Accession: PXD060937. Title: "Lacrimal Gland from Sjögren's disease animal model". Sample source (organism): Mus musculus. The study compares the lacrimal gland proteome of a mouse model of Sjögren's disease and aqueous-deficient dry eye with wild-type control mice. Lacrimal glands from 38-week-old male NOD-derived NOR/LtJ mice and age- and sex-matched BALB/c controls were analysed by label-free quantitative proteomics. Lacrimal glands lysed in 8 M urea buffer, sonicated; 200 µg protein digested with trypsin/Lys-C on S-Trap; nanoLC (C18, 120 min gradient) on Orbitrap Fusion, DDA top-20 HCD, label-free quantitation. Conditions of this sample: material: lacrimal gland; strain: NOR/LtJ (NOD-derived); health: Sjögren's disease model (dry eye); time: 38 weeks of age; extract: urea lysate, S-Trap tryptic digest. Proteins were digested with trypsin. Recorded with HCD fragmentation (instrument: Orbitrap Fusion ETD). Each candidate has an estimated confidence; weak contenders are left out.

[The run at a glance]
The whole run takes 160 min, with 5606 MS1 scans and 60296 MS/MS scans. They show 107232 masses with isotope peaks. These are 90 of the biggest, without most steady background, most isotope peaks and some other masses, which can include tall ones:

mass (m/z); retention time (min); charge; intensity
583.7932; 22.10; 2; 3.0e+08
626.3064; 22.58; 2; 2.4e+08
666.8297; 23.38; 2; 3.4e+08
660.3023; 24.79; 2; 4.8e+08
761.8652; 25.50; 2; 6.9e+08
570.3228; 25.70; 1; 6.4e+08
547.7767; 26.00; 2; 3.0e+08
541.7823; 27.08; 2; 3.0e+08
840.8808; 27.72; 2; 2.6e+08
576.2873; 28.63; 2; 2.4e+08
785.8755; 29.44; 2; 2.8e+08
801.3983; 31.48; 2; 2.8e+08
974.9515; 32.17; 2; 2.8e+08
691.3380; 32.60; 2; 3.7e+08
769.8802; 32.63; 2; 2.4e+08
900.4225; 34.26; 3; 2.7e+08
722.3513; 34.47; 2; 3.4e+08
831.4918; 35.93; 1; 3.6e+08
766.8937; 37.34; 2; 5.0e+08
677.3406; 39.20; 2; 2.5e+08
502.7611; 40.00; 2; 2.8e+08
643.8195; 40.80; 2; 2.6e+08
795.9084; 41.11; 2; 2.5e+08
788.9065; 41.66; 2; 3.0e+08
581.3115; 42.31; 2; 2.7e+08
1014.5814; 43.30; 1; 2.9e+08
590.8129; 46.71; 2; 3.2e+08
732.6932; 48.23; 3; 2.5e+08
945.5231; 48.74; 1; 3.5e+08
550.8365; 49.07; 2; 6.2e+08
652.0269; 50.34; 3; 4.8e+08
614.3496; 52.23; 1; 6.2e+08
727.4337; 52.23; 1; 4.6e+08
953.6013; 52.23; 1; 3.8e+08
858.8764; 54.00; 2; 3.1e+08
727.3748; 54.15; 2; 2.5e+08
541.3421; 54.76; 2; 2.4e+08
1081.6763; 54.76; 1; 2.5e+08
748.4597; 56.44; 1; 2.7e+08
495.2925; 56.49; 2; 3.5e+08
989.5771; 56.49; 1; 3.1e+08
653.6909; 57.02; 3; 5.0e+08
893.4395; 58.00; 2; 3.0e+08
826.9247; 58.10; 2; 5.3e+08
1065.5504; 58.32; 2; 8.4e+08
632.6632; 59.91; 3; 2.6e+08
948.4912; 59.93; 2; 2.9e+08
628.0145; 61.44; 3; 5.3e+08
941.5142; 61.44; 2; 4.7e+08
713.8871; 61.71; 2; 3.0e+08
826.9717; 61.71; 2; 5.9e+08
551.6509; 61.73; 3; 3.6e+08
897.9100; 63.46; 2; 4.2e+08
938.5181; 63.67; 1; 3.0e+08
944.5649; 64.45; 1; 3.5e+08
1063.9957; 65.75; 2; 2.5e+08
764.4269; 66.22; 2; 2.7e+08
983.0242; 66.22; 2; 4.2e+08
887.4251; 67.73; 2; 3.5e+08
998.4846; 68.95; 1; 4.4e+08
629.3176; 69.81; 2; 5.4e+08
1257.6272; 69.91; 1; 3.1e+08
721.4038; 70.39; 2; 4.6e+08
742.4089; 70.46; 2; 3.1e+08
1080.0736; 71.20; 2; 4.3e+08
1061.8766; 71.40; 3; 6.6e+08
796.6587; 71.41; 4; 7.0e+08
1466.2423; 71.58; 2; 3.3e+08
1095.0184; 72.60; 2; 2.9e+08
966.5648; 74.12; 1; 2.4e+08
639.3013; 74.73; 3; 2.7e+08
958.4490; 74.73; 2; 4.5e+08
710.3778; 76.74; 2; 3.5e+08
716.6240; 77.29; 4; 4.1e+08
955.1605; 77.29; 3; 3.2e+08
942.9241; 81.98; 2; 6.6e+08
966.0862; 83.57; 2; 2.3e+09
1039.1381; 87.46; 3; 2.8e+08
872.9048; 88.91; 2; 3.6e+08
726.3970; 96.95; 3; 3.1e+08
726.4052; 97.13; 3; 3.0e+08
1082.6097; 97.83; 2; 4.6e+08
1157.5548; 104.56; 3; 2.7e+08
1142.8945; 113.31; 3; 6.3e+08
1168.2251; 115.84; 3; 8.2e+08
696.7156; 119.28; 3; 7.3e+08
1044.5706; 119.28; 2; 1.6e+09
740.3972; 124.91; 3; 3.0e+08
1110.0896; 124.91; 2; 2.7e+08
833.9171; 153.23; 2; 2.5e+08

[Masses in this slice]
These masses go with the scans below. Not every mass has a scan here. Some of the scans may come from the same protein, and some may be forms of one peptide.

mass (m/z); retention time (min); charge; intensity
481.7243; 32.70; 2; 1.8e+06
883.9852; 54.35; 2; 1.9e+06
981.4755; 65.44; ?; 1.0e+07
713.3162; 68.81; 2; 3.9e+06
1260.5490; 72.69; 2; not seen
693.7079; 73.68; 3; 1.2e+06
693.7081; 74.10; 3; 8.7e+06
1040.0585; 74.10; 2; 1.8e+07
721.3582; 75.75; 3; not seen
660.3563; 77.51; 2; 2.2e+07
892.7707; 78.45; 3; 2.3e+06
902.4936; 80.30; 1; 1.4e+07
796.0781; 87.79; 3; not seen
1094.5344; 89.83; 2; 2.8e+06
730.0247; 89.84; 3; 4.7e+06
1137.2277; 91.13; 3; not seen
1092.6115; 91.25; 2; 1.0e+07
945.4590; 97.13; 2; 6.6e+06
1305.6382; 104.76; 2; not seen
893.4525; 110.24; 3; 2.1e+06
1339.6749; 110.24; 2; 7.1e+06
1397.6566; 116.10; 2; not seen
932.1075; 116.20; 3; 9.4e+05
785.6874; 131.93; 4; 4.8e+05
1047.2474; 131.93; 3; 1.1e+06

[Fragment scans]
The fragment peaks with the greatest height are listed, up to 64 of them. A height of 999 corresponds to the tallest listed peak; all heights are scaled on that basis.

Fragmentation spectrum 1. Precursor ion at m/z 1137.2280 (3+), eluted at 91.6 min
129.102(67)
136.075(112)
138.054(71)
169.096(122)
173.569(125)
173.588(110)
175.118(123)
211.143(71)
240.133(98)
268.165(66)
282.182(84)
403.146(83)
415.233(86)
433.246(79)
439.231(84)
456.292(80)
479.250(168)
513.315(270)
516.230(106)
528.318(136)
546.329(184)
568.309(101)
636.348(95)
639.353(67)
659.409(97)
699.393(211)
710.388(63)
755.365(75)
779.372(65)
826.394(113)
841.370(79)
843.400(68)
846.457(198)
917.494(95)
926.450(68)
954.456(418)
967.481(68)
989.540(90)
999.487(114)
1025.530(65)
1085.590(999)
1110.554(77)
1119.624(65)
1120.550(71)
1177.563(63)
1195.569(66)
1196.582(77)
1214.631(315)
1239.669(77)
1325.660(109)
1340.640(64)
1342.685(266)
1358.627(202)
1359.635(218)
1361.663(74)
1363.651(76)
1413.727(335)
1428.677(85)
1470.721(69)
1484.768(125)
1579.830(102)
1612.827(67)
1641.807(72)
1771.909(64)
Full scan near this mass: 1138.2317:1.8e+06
Proposed sequence: LPGC(+45.99)VPAAAQPGSYPALSAQAAQEPAAFWGPLAR
Confidence: 0.99
Lower-ranked matches: none in contention
Ions assigned: 175.118 is y1 +R, 456.292 is y4 +PLA, 513.315 is y5 +G, 699.393 is y6 +W, 846.457 is y7 +F, 917.494 is y8 +A, 1085.590 is y10 +PA, 1214.631 is y11 +E, 1342.685 is y12 +Q, 1413.727 is y13 +A, 1484.768 is y14 +A, 1612.827 is y15 +Q, 211.143 is b2 +LP, 268.165 is b3 +G, 516.230 is b5 +C(+45.99)V, 755.365 is b8 +PAA, 826.394 is b9 +A, 954.456 is b10 +Q, 1195.569 is b13 +PGS, 1358.627 is b14 +Y, 1325.660 is y12-NH3, 1177.563 is b13-H2O, 169.096 is int. PA, 240.133 is int. PAA, 282.182 is int. PAL, 403.146 is int. PGC(+45.99)V, 439.231 is int. PAAAQ, 568.309 is int. PALSAQ, 136.075 is Y immonium, 1196.582 is b13 isotope, 1359.635 is b14 isotope

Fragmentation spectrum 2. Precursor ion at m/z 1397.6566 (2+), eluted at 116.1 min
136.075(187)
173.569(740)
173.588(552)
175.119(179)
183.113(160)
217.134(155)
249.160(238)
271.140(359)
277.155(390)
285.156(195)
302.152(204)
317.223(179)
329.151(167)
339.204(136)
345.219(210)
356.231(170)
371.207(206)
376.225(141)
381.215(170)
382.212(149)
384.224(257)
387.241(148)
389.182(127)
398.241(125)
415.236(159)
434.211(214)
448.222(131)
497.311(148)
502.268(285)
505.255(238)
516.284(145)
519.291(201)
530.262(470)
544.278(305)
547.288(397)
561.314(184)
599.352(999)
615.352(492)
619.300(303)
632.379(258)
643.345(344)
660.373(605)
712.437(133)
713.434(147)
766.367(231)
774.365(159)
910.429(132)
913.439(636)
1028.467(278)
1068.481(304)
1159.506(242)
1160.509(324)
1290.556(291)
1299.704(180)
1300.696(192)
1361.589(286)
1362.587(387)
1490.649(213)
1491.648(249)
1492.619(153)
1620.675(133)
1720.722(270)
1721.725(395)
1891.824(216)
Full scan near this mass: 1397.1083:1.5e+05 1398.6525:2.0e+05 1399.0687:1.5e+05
Proposed sequence: LYVGNIPFGITEEAMMDFFNAQMR
Confidence: 0.99
Lower-ranked matches: none in contention
Ions assigned: 175.119 is y1 +R, 505.255 is y4 +AQM, 619.300 is y5 +N, 766.367 is y6 +F, 913.439 is y7 +F, 1028.467 is y8 +D, 1159.506 is y9 +M, 1290.556 is y10 +M, 1361.589 is y11 +A, 1720.722 is y14 +TEE, 277.155 is b2 +LY, 376.225 is b3 +V, 547.288 is b5 +GN, 660.373 is b6 +I, 415.236 is b4-H2O, 530.262 is b5-NH3, 643.345 is b6-NH3, 249.160 is a2, 519.291 is a5, 632.379 is a6, 271.140 is int. VGN, 285.156 is int. GNI, 302.152 is int. PFG, 382.212 is int. GNIP, 384.224 is int. VGNI, 516.284 is int. PFGIT, 136.075 is Y immonium, 1160.509 is y9 isotope, 1362.587 is y11 isotope, 1721.725 is y14 isotope

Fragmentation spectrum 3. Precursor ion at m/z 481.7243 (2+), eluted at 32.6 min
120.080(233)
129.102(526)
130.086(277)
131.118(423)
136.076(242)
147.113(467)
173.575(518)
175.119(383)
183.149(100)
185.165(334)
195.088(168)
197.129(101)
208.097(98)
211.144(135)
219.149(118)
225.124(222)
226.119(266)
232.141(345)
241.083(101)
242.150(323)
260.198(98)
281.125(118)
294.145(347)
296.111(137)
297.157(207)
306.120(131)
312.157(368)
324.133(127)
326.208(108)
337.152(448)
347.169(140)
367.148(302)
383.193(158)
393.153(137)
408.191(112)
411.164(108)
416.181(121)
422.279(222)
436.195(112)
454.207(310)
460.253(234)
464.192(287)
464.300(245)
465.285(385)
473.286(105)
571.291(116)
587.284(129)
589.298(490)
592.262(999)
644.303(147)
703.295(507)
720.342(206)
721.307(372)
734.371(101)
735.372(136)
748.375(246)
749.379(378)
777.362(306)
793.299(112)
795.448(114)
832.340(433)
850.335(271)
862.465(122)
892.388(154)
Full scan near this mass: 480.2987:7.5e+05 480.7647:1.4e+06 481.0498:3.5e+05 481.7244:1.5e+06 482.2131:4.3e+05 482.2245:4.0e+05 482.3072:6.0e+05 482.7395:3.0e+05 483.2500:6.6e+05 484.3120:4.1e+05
Proposed sequence: LQEPQAC(+45.99)K
Confidence: 0.99
Lower-ranked matches: none in contention
Ions assigned: 147.113 is y1 +K, 296.111 is y2 +C(+45.99), 367.148 is y3 +A, 592.262 is y5 +PQ, 721.307 is y6 +E, 242.150 is b2 +LQ, 129.102 is y1-H2O, 130.086 is y1-NH3, 703.295 is y6-H2O, 832.340 is y7-NH3, 416.181 is y7-H2O++, 225.124 is b2-NH3, 297.157 is int. PQA

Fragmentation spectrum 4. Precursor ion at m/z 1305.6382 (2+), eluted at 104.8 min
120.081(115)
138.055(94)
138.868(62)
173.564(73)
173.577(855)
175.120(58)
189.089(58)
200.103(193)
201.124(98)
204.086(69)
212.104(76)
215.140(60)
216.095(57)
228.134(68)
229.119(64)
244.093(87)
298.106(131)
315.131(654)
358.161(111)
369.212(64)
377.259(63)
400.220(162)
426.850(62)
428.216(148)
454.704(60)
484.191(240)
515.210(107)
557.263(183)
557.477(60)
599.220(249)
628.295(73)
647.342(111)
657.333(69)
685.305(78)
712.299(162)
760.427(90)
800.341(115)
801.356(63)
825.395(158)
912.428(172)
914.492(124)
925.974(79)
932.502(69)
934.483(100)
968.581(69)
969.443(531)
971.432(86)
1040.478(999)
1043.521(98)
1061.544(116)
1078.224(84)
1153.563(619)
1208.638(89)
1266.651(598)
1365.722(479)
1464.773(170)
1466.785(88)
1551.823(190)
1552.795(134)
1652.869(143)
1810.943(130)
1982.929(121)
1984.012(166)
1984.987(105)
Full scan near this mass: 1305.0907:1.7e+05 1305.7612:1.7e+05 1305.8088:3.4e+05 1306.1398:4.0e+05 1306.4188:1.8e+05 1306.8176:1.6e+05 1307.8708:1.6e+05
Proposed sequence: AQDIEAGDGTTSVVIIAGSLLDSC(+45.99)TK
Confidence: 0.99
Lower-ranked matches: none in contention
Ions assigned: 484.191 is y4, 599.220 is y5 +D, 712.299 is y6 +L, 825.395 is y7 +L, 912.428 is y8 +S, 969.443 is y9 +G, 1040.478 is y10 +A, 1153.563 is y11 +I, 1266.651 is y12 +I, 1365.722 is y13 +V, 1464.773 is y14 +V, 1551.823 is y15 +S, 1652.869 is y16 +T, 1810.943 is y18 +GT, 200.103 is b2 +AQ, 315.131 is b3 +D, 428.216 is b4 +I, 557.263 is b5 +E, 628.295 is b6 +A, 800.341 is b8 +GD, 298.106 is b3-NH3, 1552.795 is b16-H2O, 400.220 is a4, 189.089 is int. TS, 201.124 is int. SL, 229.119 is int. DI, 244.093 is int. QD, 358.161 is int. DIE

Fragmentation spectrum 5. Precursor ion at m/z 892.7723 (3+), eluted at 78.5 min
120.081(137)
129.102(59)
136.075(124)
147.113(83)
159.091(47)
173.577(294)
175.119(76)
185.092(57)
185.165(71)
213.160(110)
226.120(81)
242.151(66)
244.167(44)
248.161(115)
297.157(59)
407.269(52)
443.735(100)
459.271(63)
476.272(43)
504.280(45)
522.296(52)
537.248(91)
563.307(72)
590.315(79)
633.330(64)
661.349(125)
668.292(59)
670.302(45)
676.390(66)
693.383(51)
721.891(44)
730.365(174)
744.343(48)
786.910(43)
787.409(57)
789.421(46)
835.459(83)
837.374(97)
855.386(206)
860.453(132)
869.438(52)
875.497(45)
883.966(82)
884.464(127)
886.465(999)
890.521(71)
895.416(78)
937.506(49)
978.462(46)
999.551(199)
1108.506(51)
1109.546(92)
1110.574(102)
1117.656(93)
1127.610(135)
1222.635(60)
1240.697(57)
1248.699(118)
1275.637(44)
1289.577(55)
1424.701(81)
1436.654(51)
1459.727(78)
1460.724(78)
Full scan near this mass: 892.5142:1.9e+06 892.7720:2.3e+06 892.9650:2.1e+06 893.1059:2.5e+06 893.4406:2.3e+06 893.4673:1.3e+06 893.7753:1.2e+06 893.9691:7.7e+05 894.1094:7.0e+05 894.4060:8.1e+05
Proposed sequence: EQQHFGQPSSYFLQLPQAMGLNR
Confidence: 0.99
Lower-ranked matches: none in contention
Ions assigned: 175.119 is y1 +R, 459.271 is y4 +GLN, 590.315 is y5 +M, 661.349 is y6 +A, 789.421 is y7 +Q, 886.465 is y8 +P, 443.735 is y8++, 999.551 is y9 +L, 1127.610 is y10 +Q, 1240.697 is y11 +L, 670.302 is b5, 855.386 is b7 +GQ, 1289.577 is b11, 1436.654 is b12 +F, 1109.546 is b19++, 869.438 is y8-NH3, 1110.574 is y10-NH3, 837.374 is b7-H2O, 1108.506 is b10-H2O, 185.092 is int. PS, 226.120 is int. QP, 242.151 is int. LQ, 297.157 is int. PQA, 120.081 is F immonium, 136.075 is Y immonium

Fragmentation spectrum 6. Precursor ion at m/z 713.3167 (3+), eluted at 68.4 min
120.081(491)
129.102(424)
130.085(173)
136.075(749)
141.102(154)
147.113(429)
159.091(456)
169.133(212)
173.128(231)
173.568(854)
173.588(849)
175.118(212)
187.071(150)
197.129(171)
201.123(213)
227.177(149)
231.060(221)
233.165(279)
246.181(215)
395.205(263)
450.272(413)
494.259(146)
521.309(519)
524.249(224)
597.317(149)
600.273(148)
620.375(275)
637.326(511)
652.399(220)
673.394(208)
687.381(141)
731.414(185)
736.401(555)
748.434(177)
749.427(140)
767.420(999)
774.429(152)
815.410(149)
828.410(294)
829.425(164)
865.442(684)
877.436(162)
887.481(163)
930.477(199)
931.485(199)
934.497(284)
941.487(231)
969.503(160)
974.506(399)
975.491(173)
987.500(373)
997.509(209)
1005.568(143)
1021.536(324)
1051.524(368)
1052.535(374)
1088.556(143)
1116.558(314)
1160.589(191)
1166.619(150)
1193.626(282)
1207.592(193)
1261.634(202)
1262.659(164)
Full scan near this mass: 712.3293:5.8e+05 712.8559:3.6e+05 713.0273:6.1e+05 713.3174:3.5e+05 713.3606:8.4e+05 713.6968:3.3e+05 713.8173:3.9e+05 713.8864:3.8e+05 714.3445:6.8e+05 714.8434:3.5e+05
Proposed sequence: unidentified
Several fragments fit a peptide of similar m/z: RPWLVDYGESGEQVAGFVK (3+, m/z 713.03): 147.113 is y1, 246.181 is y2, 450.272 is y4, 521.309 is y5, 620.375 is y6, 748.434 is y7, 767.420 is b6, 930.477 is b7, 934.497 is y9, 987.500 is b8, 1021.536 is y10, 1207.592 is y12

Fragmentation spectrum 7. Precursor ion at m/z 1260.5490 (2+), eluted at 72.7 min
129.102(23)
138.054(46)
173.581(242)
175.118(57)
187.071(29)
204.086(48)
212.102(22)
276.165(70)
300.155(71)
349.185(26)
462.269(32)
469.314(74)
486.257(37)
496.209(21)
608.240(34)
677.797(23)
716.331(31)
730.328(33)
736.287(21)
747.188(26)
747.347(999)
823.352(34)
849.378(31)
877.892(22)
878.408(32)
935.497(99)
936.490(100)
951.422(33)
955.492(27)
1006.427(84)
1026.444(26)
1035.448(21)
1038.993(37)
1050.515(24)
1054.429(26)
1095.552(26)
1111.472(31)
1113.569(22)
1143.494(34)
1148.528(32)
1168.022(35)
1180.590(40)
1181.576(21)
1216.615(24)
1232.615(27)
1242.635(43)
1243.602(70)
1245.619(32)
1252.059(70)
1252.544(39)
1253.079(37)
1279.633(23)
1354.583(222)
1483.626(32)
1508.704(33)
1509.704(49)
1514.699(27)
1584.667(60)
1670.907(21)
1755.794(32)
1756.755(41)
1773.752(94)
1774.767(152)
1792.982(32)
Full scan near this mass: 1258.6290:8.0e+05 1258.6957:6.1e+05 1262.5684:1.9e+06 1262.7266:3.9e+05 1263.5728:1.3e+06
Proposed sequence: GELLGC(+45.99)FGLTEPNHGSDPGGMETR
Confidence: 0.99
Lower-ranked matches: none in contention
Ions assigned: 175.118 is y1 +R, 276.165 is y2 +T, 747.347 is y7, 1006.427 is y10 +GSD, 1143.494 is y11 +H, 1354.583 is y13 +PN, 677.797 is y13++, 1483.626 is y14 +E, 1584.667 is y15 +T, 849.378 is y16++ +L, 877.892 is y17++ +G, 951.422 is y18++ +F, 1054.429 is y20++ +GC(+45.99), 187.071 is b2 +GE, 300.155 is b3 +L, 823.352 is b8, 1514.699 is b14, 1773.752 is b17 +GSD, 730.328 is y7-NH3, 1148.528 is b11-H2O, 1756.755 is b17-NH3, 1252.059 is parent-NH3++, 212.102 is int. PN, 608.240 is int. PNHGSD, 1774.767 is b17 isotope

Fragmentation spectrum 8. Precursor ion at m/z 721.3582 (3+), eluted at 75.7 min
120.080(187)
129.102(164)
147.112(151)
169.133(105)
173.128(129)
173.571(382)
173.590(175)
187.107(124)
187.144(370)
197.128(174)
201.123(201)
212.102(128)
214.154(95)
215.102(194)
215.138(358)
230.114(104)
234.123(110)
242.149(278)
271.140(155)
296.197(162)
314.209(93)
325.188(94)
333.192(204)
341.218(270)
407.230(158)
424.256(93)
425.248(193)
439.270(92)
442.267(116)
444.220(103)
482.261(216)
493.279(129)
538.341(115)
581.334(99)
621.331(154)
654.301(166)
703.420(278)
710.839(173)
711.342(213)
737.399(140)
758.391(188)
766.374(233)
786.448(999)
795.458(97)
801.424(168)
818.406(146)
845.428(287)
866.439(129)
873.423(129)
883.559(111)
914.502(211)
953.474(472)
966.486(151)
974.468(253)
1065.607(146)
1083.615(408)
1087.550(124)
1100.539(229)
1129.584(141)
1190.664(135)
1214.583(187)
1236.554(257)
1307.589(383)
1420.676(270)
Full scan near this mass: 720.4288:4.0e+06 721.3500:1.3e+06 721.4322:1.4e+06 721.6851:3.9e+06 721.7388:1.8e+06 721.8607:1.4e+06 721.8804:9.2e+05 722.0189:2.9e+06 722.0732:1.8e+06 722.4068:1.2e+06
Proposed sequence: VDGQQTIIAC(+45.99)IESHQFQAK
Confidence: 0.90
Lower-ranked matches: none in contention
Ions assigned: 147.112 is y1 +K, 493.279 is y4 +FQA, 621.331 is y5 +Q, 758.391 is y6 +H, 845.428 is y7 +S, 974.468 is y8 +E, 1087.550 is y9 +I, 1236.554 is y10 +C(+45.99), 1307.589 is y11 +A, 654.301 is y11++, 1420.676 is y12 +I, 710.839 is y12++, 215.102 is b2 +VD, 129.102 is y1-H2O, 201.123 is y2-NH3, 873.423 is y15-NH3++, 187.107 is a2, 120.080 is F immonium, 711.342 is y12++ isotope

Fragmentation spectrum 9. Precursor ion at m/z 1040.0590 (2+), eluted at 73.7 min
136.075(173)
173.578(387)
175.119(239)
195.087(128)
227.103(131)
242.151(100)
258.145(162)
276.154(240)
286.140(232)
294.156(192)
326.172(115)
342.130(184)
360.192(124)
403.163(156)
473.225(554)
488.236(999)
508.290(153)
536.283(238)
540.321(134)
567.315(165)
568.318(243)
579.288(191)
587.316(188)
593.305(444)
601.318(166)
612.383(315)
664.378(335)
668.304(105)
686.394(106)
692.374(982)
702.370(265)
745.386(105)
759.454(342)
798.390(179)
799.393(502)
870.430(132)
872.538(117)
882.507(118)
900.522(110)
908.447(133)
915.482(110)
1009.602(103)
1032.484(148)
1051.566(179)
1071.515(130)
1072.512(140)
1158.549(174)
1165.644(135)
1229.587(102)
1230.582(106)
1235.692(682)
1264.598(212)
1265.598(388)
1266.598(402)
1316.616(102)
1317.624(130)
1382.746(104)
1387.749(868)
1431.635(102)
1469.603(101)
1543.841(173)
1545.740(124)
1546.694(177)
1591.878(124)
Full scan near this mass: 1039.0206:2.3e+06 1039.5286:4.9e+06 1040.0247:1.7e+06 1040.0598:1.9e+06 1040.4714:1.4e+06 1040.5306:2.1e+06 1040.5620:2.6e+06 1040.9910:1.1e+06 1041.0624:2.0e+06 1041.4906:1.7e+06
Proposed sequence: GIDIHGVPYVINVTLPDEK
Confidence: 0.99
Lower-ranked matches: none in contention
Ions assigned: 276.154 is y2 +EK, 488.236 is y4 +PD, 601.318 is y5 +L, 702.370 is y6 +T, 915.482 is y8 +NV, 1387.749 is y12, 1543.841 is y14 +GV, 286.140 is b3 +GID, 536.283 is b5 +IH, 593.305 is b6 +G, 692.374 is b7 +V, 1051.566 is b10 +PYV, 1591.878 is b15, 258.145 is a3, 508.290 is a5, 664.378 is a7, 294.156 is int. HGV, 326.172 is int. LPD, 342.130 is int. PDE, 360.192 is int. VPY, 587.316 is int. PYVIN, 136.075 is Y immonium

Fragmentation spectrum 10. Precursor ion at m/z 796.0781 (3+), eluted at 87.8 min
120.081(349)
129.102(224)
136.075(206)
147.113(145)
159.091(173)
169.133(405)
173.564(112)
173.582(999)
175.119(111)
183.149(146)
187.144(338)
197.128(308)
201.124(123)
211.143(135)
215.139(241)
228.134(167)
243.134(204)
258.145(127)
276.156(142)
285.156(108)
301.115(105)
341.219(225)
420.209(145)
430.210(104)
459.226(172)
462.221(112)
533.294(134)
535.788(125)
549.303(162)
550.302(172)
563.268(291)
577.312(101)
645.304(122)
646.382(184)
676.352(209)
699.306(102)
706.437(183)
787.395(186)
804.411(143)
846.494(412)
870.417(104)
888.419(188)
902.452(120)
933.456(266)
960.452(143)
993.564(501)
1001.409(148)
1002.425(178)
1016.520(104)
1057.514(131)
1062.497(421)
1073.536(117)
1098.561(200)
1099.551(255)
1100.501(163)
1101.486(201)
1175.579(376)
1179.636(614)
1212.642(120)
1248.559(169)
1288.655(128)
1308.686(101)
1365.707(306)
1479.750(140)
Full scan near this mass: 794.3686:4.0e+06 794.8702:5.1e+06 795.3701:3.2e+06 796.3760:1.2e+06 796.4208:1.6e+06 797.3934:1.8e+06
Proposed sequence: PVFDWKDPLILEEQLTADEK
Confidence: 0.99
Lower-ranked matches: none in contention
Ions assigned: 147.113 is y1 +K, 276.156 is y2 +E, 462.221 is y4 +AD, 563.268 is y5 +T, 676.352 is y6 +L, 804.411 is y7 +Q, 933.456 is y8 +E, 1062.497 is y9 +E, 1175.579 is y10 +L, 1288.655 is y11 +I, 197.128 is b2 +PV, 459.226 is b4 +FD, 645.304 is b5 +W, 888.419 is b7 +KD, 1098.561 is b9 +PL, 129.102 is y1-H2O, 258.145 is y2-H2O, 787.395 is y7-NH3, 870.417 is b7-H2O, 169.133 is a2, 430.210 is int. DWK, 120.081 is F immonium, 159.091 is W immonium

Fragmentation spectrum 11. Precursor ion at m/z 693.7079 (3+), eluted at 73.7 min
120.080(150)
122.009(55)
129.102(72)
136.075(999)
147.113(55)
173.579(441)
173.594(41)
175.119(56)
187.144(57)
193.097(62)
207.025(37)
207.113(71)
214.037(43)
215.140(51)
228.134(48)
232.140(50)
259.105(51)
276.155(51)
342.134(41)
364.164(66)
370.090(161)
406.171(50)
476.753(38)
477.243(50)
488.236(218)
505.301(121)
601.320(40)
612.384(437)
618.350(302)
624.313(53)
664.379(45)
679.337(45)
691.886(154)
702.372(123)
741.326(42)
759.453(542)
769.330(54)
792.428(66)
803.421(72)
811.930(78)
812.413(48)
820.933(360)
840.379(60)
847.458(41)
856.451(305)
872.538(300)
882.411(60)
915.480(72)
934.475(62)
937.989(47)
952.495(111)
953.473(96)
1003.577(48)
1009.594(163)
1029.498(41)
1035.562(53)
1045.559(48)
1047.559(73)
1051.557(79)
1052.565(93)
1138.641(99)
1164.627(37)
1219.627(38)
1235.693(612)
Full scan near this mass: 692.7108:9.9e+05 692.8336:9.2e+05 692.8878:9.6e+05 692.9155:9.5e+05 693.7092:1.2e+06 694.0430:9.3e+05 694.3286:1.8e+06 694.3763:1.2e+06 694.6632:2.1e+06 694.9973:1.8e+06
The same neutral mass as scan 9, in a different charge state and at about the same time. Recurring here: scan 9's b10, y2, y4, y5, y6 and y8.
Proposed sequence: GIDIHGVPYVINVTLPDEK
Confidence: 0.90
Lower-ranked matches: none in contention
Ions assigned: 147.113 is y1 +K, 276.155 is y2 +E, 488.236 is y4 +PD, 601.320 is y5 +L, 702.372 is y6 +T, 915.480 is y8 +NV, 952.495 is b9, 476.753 is b9++, 1051.557 is b10 +V, 1164.627 is b11 +I, 129.102 is y1-H2O, 934.475 is b9-H2O, 136.075 is Y immonium, 1052.565 is b10 isotope

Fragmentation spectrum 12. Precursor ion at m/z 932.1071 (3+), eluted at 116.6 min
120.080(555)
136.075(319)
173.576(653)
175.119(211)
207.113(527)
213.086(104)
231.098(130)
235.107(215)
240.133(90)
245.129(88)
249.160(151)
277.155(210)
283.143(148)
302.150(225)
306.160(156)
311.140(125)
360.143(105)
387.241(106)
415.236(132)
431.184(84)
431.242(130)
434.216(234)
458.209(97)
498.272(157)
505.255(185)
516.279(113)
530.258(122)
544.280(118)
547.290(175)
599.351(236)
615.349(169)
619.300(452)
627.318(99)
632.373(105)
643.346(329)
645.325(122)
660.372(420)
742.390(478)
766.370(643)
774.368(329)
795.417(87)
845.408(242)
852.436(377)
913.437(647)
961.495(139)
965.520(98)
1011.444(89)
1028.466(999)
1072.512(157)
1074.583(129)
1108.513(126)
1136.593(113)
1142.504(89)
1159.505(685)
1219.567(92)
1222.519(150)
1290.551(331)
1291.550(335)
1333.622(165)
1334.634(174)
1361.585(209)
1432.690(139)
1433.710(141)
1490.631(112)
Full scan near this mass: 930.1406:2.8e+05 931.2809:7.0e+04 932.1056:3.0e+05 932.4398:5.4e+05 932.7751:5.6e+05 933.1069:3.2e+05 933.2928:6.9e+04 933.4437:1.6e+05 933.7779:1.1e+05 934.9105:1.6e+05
Same neutral mass as scan 2, in a different charge state. The peaks in common include scan 2's y4, y5, y6, y7, y8, y9, y10 and y11.
Proposed sequence: LYVGNIPFGITEEAMMDFFNAQMR
Confidence: 0.99
Lower-ranked matches: none in contention
Ions assigned: 175.119 is y1 +R, 306.160 is y2 +M, 434.216 is y3 +Q, 505.255 is y4 +A, 619.300 is y5 +N, 766.370 is y6 +F, 913.437 is y7 +F, 1028.466 is y8 +D, 1159.505 is y9 +M, 1290.551 is y10 +M, 1361.585 is y11 +A, 1490.631 is y12 +E, 277.155 is b2 +LY, 547.290 is b5 +VGN, 660.372 is b6 +I, 1011.444 is y8-NH3, 415.236 is b4-H2O, 530.258 is b5-NH3, 643.346 is b6-NH3, 249.160 is a2, 632.373 is a6, 213.086 is int. TE-H2O, 231.098 is int. TE, 245.129 is int. PF, 302.150 is int. PFG, 360.143 is int. TEE, 516.279 is int. PFGIT, 645.325 is int. PFGITE, 120.080 is F immonium, 136.075 is Y immonium, 1291.550 is y10 isotope
Further peaks fit a co-eluting peptide: SFEGLFYFLGSIVNFSQDPDVHFK (3+, m/z 931.79): 235.107 is b2, 431.242 is y3, 742.390 is y6, 1072.512 is y9, 1333.622 is y11, 1432.690 is y12

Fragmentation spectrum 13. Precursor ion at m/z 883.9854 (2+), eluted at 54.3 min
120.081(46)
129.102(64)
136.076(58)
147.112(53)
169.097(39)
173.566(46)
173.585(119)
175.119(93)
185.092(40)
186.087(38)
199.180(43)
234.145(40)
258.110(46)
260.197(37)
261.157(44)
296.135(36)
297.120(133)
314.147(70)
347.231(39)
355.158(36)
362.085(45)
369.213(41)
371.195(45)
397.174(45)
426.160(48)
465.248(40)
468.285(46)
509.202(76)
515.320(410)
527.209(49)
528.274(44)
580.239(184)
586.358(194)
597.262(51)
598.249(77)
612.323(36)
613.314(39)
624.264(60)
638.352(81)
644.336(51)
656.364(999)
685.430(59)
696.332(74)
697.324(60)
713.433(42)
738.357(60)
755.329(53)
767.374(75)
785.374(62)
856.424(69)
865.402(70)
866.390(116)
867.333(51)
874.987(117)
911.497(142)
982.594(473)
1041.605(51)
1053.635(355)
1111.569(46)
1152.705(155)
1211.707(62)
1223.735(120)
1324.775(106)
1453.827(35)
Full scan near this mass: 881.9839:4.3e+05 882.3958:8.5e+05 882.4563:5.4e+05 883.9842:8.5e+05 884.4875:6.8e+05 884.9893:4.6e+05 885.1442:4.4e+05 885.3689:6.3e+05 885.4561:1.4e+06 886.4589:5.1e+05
Proposed sequence: QGQETAVAPSLVAPALSK
Confidence: 0.99
Lower-ranked matches: none in contention
Ions assigned: 147.112 is y1 +K, 234.145 is y2 +S, 347.231 is y3 +L, 515.320 is y5 +PA, 586.358 is y6 +A, 685.430 is y7 +V, 982.594 is y10 +PSL, 1053.635 is y11 +A, 1152.705 is y12 +V, 1223.735 is y13 +A, 1324.775 is y14 +T, 1453.827 is y15 +E, 186.087 is b2 +QG, 314.147 is b3 +Q, 785.374 is b8, 129.102 is y1-H2O, 296.135 is b3-H2O, 297.120 is b3-NH3, 426.160 is b4-NH3, 527.209 is b5-NH3, 597.262 is b6-H2O, 598.249 is b6-NH3, 696.332 is b7-H2O, 697.324 is b7-NH3, 767.374 is b8-H2O, 865.402 is b9-NH3, 874.987 is parent-H2O++, 169.097 is int. AP, 185.092 is int. PS, 258.110 is int. QE, 369.213 is int. APSL, 468.285 is int. PSLVA

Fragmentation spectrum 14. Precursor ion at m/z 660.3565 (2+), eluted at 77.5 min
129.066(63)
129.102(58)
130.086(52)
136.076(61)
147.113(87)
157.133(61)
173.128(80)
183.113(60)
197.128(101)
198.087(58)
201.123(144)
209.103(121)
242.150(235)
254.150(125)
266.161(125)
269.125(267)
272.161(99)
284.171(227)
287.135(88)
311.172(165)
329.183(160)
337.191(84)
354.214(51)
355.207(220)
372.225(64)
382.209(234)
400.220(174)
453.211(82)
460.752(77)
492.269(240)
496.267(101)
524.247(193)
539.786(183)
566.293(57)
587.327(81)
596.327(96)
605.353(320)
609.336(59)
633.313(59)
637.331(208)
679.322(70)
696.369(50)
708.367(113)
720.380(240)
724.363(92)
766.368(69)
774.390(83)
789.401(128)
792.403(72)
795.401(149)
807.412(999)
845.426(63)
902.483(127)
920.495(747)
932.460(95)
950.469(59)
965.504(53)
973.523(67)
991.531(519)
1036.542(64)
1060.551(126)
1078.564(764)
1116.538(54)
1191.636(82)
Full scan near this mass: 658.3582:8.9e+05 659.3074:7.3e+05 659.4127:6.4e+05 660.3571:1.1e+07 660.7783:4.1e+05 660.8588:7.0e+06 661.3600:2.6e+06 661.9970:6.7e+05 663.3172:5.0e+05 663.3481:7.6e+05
Proposed sequence: not identified

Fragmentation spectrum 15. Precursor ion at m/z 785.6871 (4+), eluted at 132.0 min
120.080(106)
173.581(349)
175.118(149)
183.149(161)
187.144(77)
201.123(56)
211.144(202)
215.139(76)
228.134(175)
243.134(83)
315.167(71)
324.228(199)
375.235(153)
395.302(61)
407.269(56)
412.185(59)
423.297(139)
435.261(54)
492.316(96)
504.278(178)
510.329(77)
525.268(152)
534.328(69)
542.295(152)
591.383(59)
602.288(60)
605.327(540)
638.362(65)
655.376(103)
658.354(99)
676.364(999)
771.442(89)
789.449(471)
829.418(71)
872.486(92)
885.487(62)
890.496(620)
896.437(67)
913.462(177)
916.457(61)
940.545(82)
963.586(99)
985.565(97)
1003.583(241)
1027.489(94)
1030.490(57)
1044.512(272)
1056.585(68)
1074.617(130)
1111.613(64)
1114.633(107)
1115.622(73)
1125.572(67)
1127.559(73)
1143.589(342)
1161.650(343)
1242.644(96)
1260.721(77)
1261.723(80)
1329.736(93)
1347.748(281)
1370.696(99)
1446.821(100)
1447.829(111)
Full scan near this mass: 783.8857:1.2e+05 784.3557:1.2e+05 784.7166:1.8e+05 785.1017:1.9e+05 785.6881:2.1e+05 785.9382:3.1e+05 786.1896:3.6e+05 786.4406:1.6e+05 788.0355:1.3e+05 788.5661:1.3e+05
Proposed sequence: GGISNILEEMVVQPLLVSVSALTLATETVR
Confidence: 0.99
Lower-ranked matches: none in contention
Ions assigned: 175.118 is y1 +R, 375.235 is y3 +TV, 504.278 is y4 +E, 605.327 is y5 +T, 676.364 is y6 +A, 789.449 is y7 +L, 890.496 is y8 +T, 1003.583 is y9 +L, 1074.617 is y10 +A, 1161.650 is y11 +S, 1260.721 is y12 +V, 1347.748 is y13 +S, 1446.821 is y14 +V, 228.134 is b3 +GGI, 315.167 is b4 +S, 542.295 is b6 +NI, 655.376 is b7 +L, 913.462 is b9 +EE, 1044.512 is b10 +M, 1242.644 is b12 +VV, 1370.696 is b13 +Q, 658.354 is y6-H2O, 771.442 is y7-H2O, 872.486 is y8-H2O, 985.565 is y9-H2O, 1329.736 is y13-H2O, 940.545 is y18-H2O++, 412.185 is b5-NH3, 525.268 is b6-NH3, 896.437 is b9-NH3, 1027.489 is b10-NH3, 1125.572 is b11-H2O, 183.149 is int. PL-CO, 187.144 is int. LT-CO, 201.123 is int. IS, 211.144 is int. PL, 215.139 is int. LT, 243.134 is int. LE, 324.228 is int. PLL, 423.297 is int. PLLV, 510.329 is int. PLLVS, 1261.723 is y12 isotope, 1447.829 is y14 isotope

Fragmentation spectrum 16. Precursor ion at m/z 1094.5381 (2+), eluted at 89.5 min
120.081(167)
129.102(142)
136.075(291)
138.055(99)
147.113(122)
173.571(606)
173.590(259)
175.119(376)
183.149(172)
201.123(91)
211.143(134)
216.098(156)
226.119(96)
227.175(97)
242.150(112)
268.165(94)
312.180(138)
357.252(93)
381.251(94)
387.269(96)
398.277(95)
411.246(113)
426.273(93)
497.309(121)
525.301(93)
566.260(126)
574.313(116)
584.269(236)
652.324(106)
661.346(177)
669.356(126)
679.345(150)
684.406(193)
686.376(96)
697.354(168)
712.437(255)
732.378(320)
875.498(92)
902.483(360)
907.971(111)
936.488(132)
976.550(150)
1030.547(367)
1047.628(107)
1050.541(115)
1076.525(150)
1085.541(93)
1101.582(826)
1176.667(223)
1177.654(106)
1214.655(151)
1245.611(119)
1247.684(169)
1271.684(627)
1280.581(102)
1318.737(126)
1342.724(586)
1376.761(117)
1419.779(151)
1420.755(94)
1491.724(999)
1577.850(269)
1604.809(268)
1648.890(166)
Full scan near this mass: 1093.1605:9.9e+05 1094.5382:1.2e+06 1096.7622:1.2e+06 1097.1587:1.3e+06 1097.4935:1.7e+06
Proposed sequence: GDSGGPLLC(+45.99)AGIAQGIASYVHR
Confidence: 0.99
Lower-ranked matches: none in contention
Ions assigned: 175.119 is y1 +R, 312.180 is y2 +H, 411.246 is y3 +V, 574.313 is y4 +Y, 661.346 is y5 +S, 732.378 is y6 +A, 902.483 is y8 +GI, 1030.547 is y9 +Q, 1101.582 is y10 +A, 1214.655 is y11 +I, 1271.684 is y12 +G, 1342.724 is y13 +A, 1491.724 is y14 +C(+45.99), 1604.809 is y15 +L, 907.971 is y17++ +PL, 936.488 is y18++ +G, 584.269 is b7, 697.354 is b8 +L, 566.260 is b7-H2O, 679.345 is b8-H2O, 669.356 is a8, 1085.541 is parent-H2O++, 183.149 is int. PL-CO, 211.143 is int. PL, 227.175 is int. LL, 242.150 is int. AGI, 268.165 is int. GPL, 381.251 is int. GPLL, 136.075 is Y immonium

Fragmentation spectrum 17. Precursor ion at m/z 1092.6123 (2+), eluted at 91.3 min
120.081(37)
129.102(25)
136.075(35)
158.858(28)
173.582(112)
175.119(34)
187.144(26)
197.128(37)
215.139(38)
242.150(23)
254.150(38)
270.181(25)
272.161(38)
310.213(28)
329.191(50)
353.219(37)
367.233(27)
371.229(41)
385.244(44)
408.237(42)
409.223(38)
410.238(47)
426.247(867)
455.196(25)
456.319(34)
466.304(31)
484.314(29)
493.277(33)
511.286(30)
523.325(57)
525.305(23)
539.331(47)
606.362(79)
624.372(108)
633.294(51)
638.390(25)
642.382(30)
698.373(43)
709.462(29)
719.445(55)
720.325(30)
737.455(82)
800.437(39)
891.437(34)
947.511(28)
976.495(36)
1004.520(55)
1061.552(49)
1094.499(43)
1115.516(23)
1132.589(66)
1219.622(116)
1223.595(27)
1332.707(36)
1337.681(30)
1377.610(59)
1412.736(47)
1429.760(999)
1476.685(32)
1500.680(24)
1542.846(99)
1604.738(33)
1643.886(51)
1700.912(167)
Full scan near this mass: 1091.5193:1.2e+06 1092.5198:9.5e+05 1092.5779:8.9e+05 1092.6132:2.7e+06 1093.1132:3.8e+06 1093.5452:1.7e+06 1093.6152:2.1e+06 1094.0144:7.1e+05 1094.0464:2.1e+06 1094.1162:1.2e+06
Proposed sequence: LTLGVGTLPLSANFNFIPPGR
Confidence: 0.99
Lower-ranked matches: none in contention
Ions assigned: 175.119 is y1 +R, 329.191 is y3 +PG, 426.247 is y4 +P, 539.331 is y5 +I, 800.437 is y7 +NF, 947.511 is y8 +F, 1061.552 is y9 +N, 1132.589 is y10 +A, 1219.622 is y11 +S, 1332.707 is y12 +L, 1429.760 is y13 +P, 1542.846 is y14 +L, 1643.886 is y15 +T, 1700.912 is y16 +G, 215.139 is b2 +LT, 385.244 is b4 +LG, 484.314 is b5 +V, 642.382 is b7 +GT, 408.237 is y4-H2O, 409.223 is y4-NH3, 1412.736 is y13-NH3, 197.128 is b2-H2O, 310.213 is b3-H2O, 367.233 is b4-H2O, 466.304 is b5-H2O, 523.325 is b6-H2O, 624.372 is b7-H2O, 737.455 is b8-H2O, 187.144 is a2, 456.319 is a5, 254.150 is int. TLG-H2O, 270.181 is int. LGV, 272.161 is int. TLG, 371.229 is int. TLGV, 120.081 is F immonium
Further peaks fit a co-eluting peptide: ILQNIQVFDFTFSPEEMK (2+, m/z 1093.55): 633.294 is y5, 720.325 is y6, 1377.610 is y11, 1604.738 is y13

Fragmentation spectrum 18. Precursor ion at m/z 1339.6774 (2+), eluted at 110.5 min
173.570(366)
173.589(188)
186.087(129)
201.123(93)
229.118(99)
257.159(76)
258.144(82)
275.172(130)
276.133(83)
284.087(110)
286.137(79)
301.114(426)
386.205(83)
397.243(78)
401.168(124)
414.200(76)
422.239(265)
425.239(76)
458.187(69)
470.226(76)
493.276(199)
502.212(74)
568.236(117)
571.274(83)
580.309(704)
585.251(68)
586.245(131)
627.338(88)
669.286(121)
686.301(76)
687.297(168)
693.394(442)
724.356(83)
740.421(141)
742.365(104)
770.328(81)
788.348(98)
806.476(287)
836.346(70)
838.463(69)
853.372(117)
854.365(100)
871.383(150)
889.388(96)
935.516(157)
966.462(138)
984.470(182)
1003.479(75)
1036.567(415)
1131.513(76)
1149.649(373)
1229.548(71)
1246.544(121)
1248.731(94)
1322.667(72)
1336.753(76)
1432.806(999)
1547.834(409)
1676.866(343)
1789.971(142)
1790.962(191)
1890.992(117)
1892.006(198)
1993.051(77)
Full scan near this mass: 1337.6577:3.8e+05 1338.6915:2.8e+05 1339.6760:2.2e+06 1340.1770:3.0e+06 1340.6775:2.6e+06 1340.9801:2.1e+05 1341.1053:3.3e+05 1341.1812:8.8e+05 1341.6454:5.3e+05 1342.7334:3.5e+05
Proposed sequence: GQDLGDTTTLEDPSVITEILSAFQK
Confidence: 0.99
Lower-ranked matches: none in contention
Ions assigned: 275.172 is y2 +QK, 422.239 is y3 +F, 493.276 is y4 +A, 580.309 is y5 +S, 693.394 is y6 +L, 806.476 is y7 +I, 935.516 is y8 +E, 1036.567 is y9 +T, 1149.649 is y10 +I, 1248.731 is y11 +V, 1432.806 is y13 +PS, 1547.834 is y14 +D, 1676.866 is y15 +E, 1789.971 is y16 +L, 1890.992 is y17 +T, 186.087 is b2 +GQ, 301.114 is b3 +D, 414.200 is b4 +L, 586.245 is b6 +GD, 687.297 is b7 +T, 788.348 is b8 +T, 889.388 is b9 +T, 1131.513 is b11 +LE, 1246.544 is b12 +D, 257.159 is y2-H2O, 258.144 is y2-NH3, 284.087 is b3-NH3, 568.236 is b6-H2O, 669.286 is b7-H2O, 770.328 is b8-H2O, 871.383 is b9-H2O, 984.470 is b10-H2O, 386.205 is a4, 201.123 is int. LS, 229.118 is int. DL, 276.133 is int. FQ, 286.137 is int. DLG, 397.243 is int. PSVI, 401.168 is int. DLGD, 627.338 is int. PSVITE, 1790.962 is y16 isotope, 1892.006 is y17 isotope

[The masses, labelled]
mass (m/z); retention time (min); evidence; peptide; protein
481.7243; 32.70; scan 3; LQEPQAC(+45.99)K; Cma1
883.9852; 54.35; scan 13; QGQETAVAPSLVAPALSK; Mapre1
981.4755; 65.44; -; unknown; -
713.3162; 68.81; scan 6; unknown; -
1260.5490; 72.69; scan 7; GELLGC(+45.99)FGLTEPNHGSDPGGMETR; Gcdh
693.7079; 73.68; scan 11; GIDIHGVPYVINVTLPDEK; Ddx1
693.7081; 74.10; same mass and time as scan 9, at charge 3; GIDIHGVPYVINVTLPDEK; Ddx1
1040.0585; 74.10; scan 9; GIDIHGVPYVINVTLPDEK; Ddx1
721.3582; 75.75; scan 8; VDGQQTIIAC(+45.99)IESHQFQAK; Capza2
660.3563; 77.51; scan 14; unknown; -
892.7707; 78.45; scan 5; EQQHFGQPSSYFLQLPQAMGLNR; Kyat1
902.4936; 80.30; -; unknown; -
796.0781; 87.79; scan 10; PVFDWKDPLILEEQLTADEK; Gcdh
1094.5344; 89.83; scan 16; GDSGGPLLC(+45.99)AGIAQGIASYVHR; Cma1
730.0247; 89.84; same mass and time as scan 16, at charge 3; GDSGGPLLC(+45.99)AGIAQGIASYVHR; Cma1
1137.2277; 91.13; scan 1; LPGC(+45.99)VPAAAQPGSYPALSAQAAQEPAAFWGPLAR; Acss1
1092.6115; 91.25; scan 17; LTLGVGTLPLSANFNFIPPGR; Cma1
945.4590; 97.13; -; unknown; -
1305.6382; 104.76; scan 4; AQDIEAGDGTTSVVIIAGSLLDSC(+45.99)TK; Cct4
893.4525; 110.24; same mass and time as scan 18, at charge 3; GQDLGDTTTLEDPSVITEILSAFQK; Acss1
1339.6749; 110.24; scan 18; GQDLGDTTTLEDPSVITEILSAFQK; Acss1
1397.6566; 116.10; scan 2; LYVGNIPFGITEEAMMDFFNAQMR; U2af2
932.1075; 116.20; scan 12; LYVGNIPFGITEEAMMDFFNAQMR; U2af2
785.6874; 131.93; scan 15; GGISNILEEMVVQPLLVSVSALTLATETVR; Cct4
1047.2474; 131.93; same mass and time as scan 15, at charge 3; GGISNILEEMVVQPLLVSVSALTLATETVR; Cct4

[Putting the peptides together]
- Scans 1 and 18: 2 peptides of Acetyl-coenzyme A synthetase 2-like, mitochondrial (Acss1, Q99NB1). These scans cover residues 38-71 and 649-673 of its 682 residues.
- Scans 3, 16 and 17: 3 peptides of Chymase (Cma1, P21844). These scans cover residues 122-142, 169-176 and 201-222 of its 247 residues.
- Scans 4 and 15: 2 peptides of T-complex protein 1 subunit delta (Cct4, P80315). These scans cover residues 97-122 and 498-527 of its 539 residues.
- Scans 7 and 10: 2 peptides of Glutaryl-CoA dehydrogenase, mitochondrial (Gcdh, Q60759). These scans cover residues 46-65 and 171-194 of its 438 residues.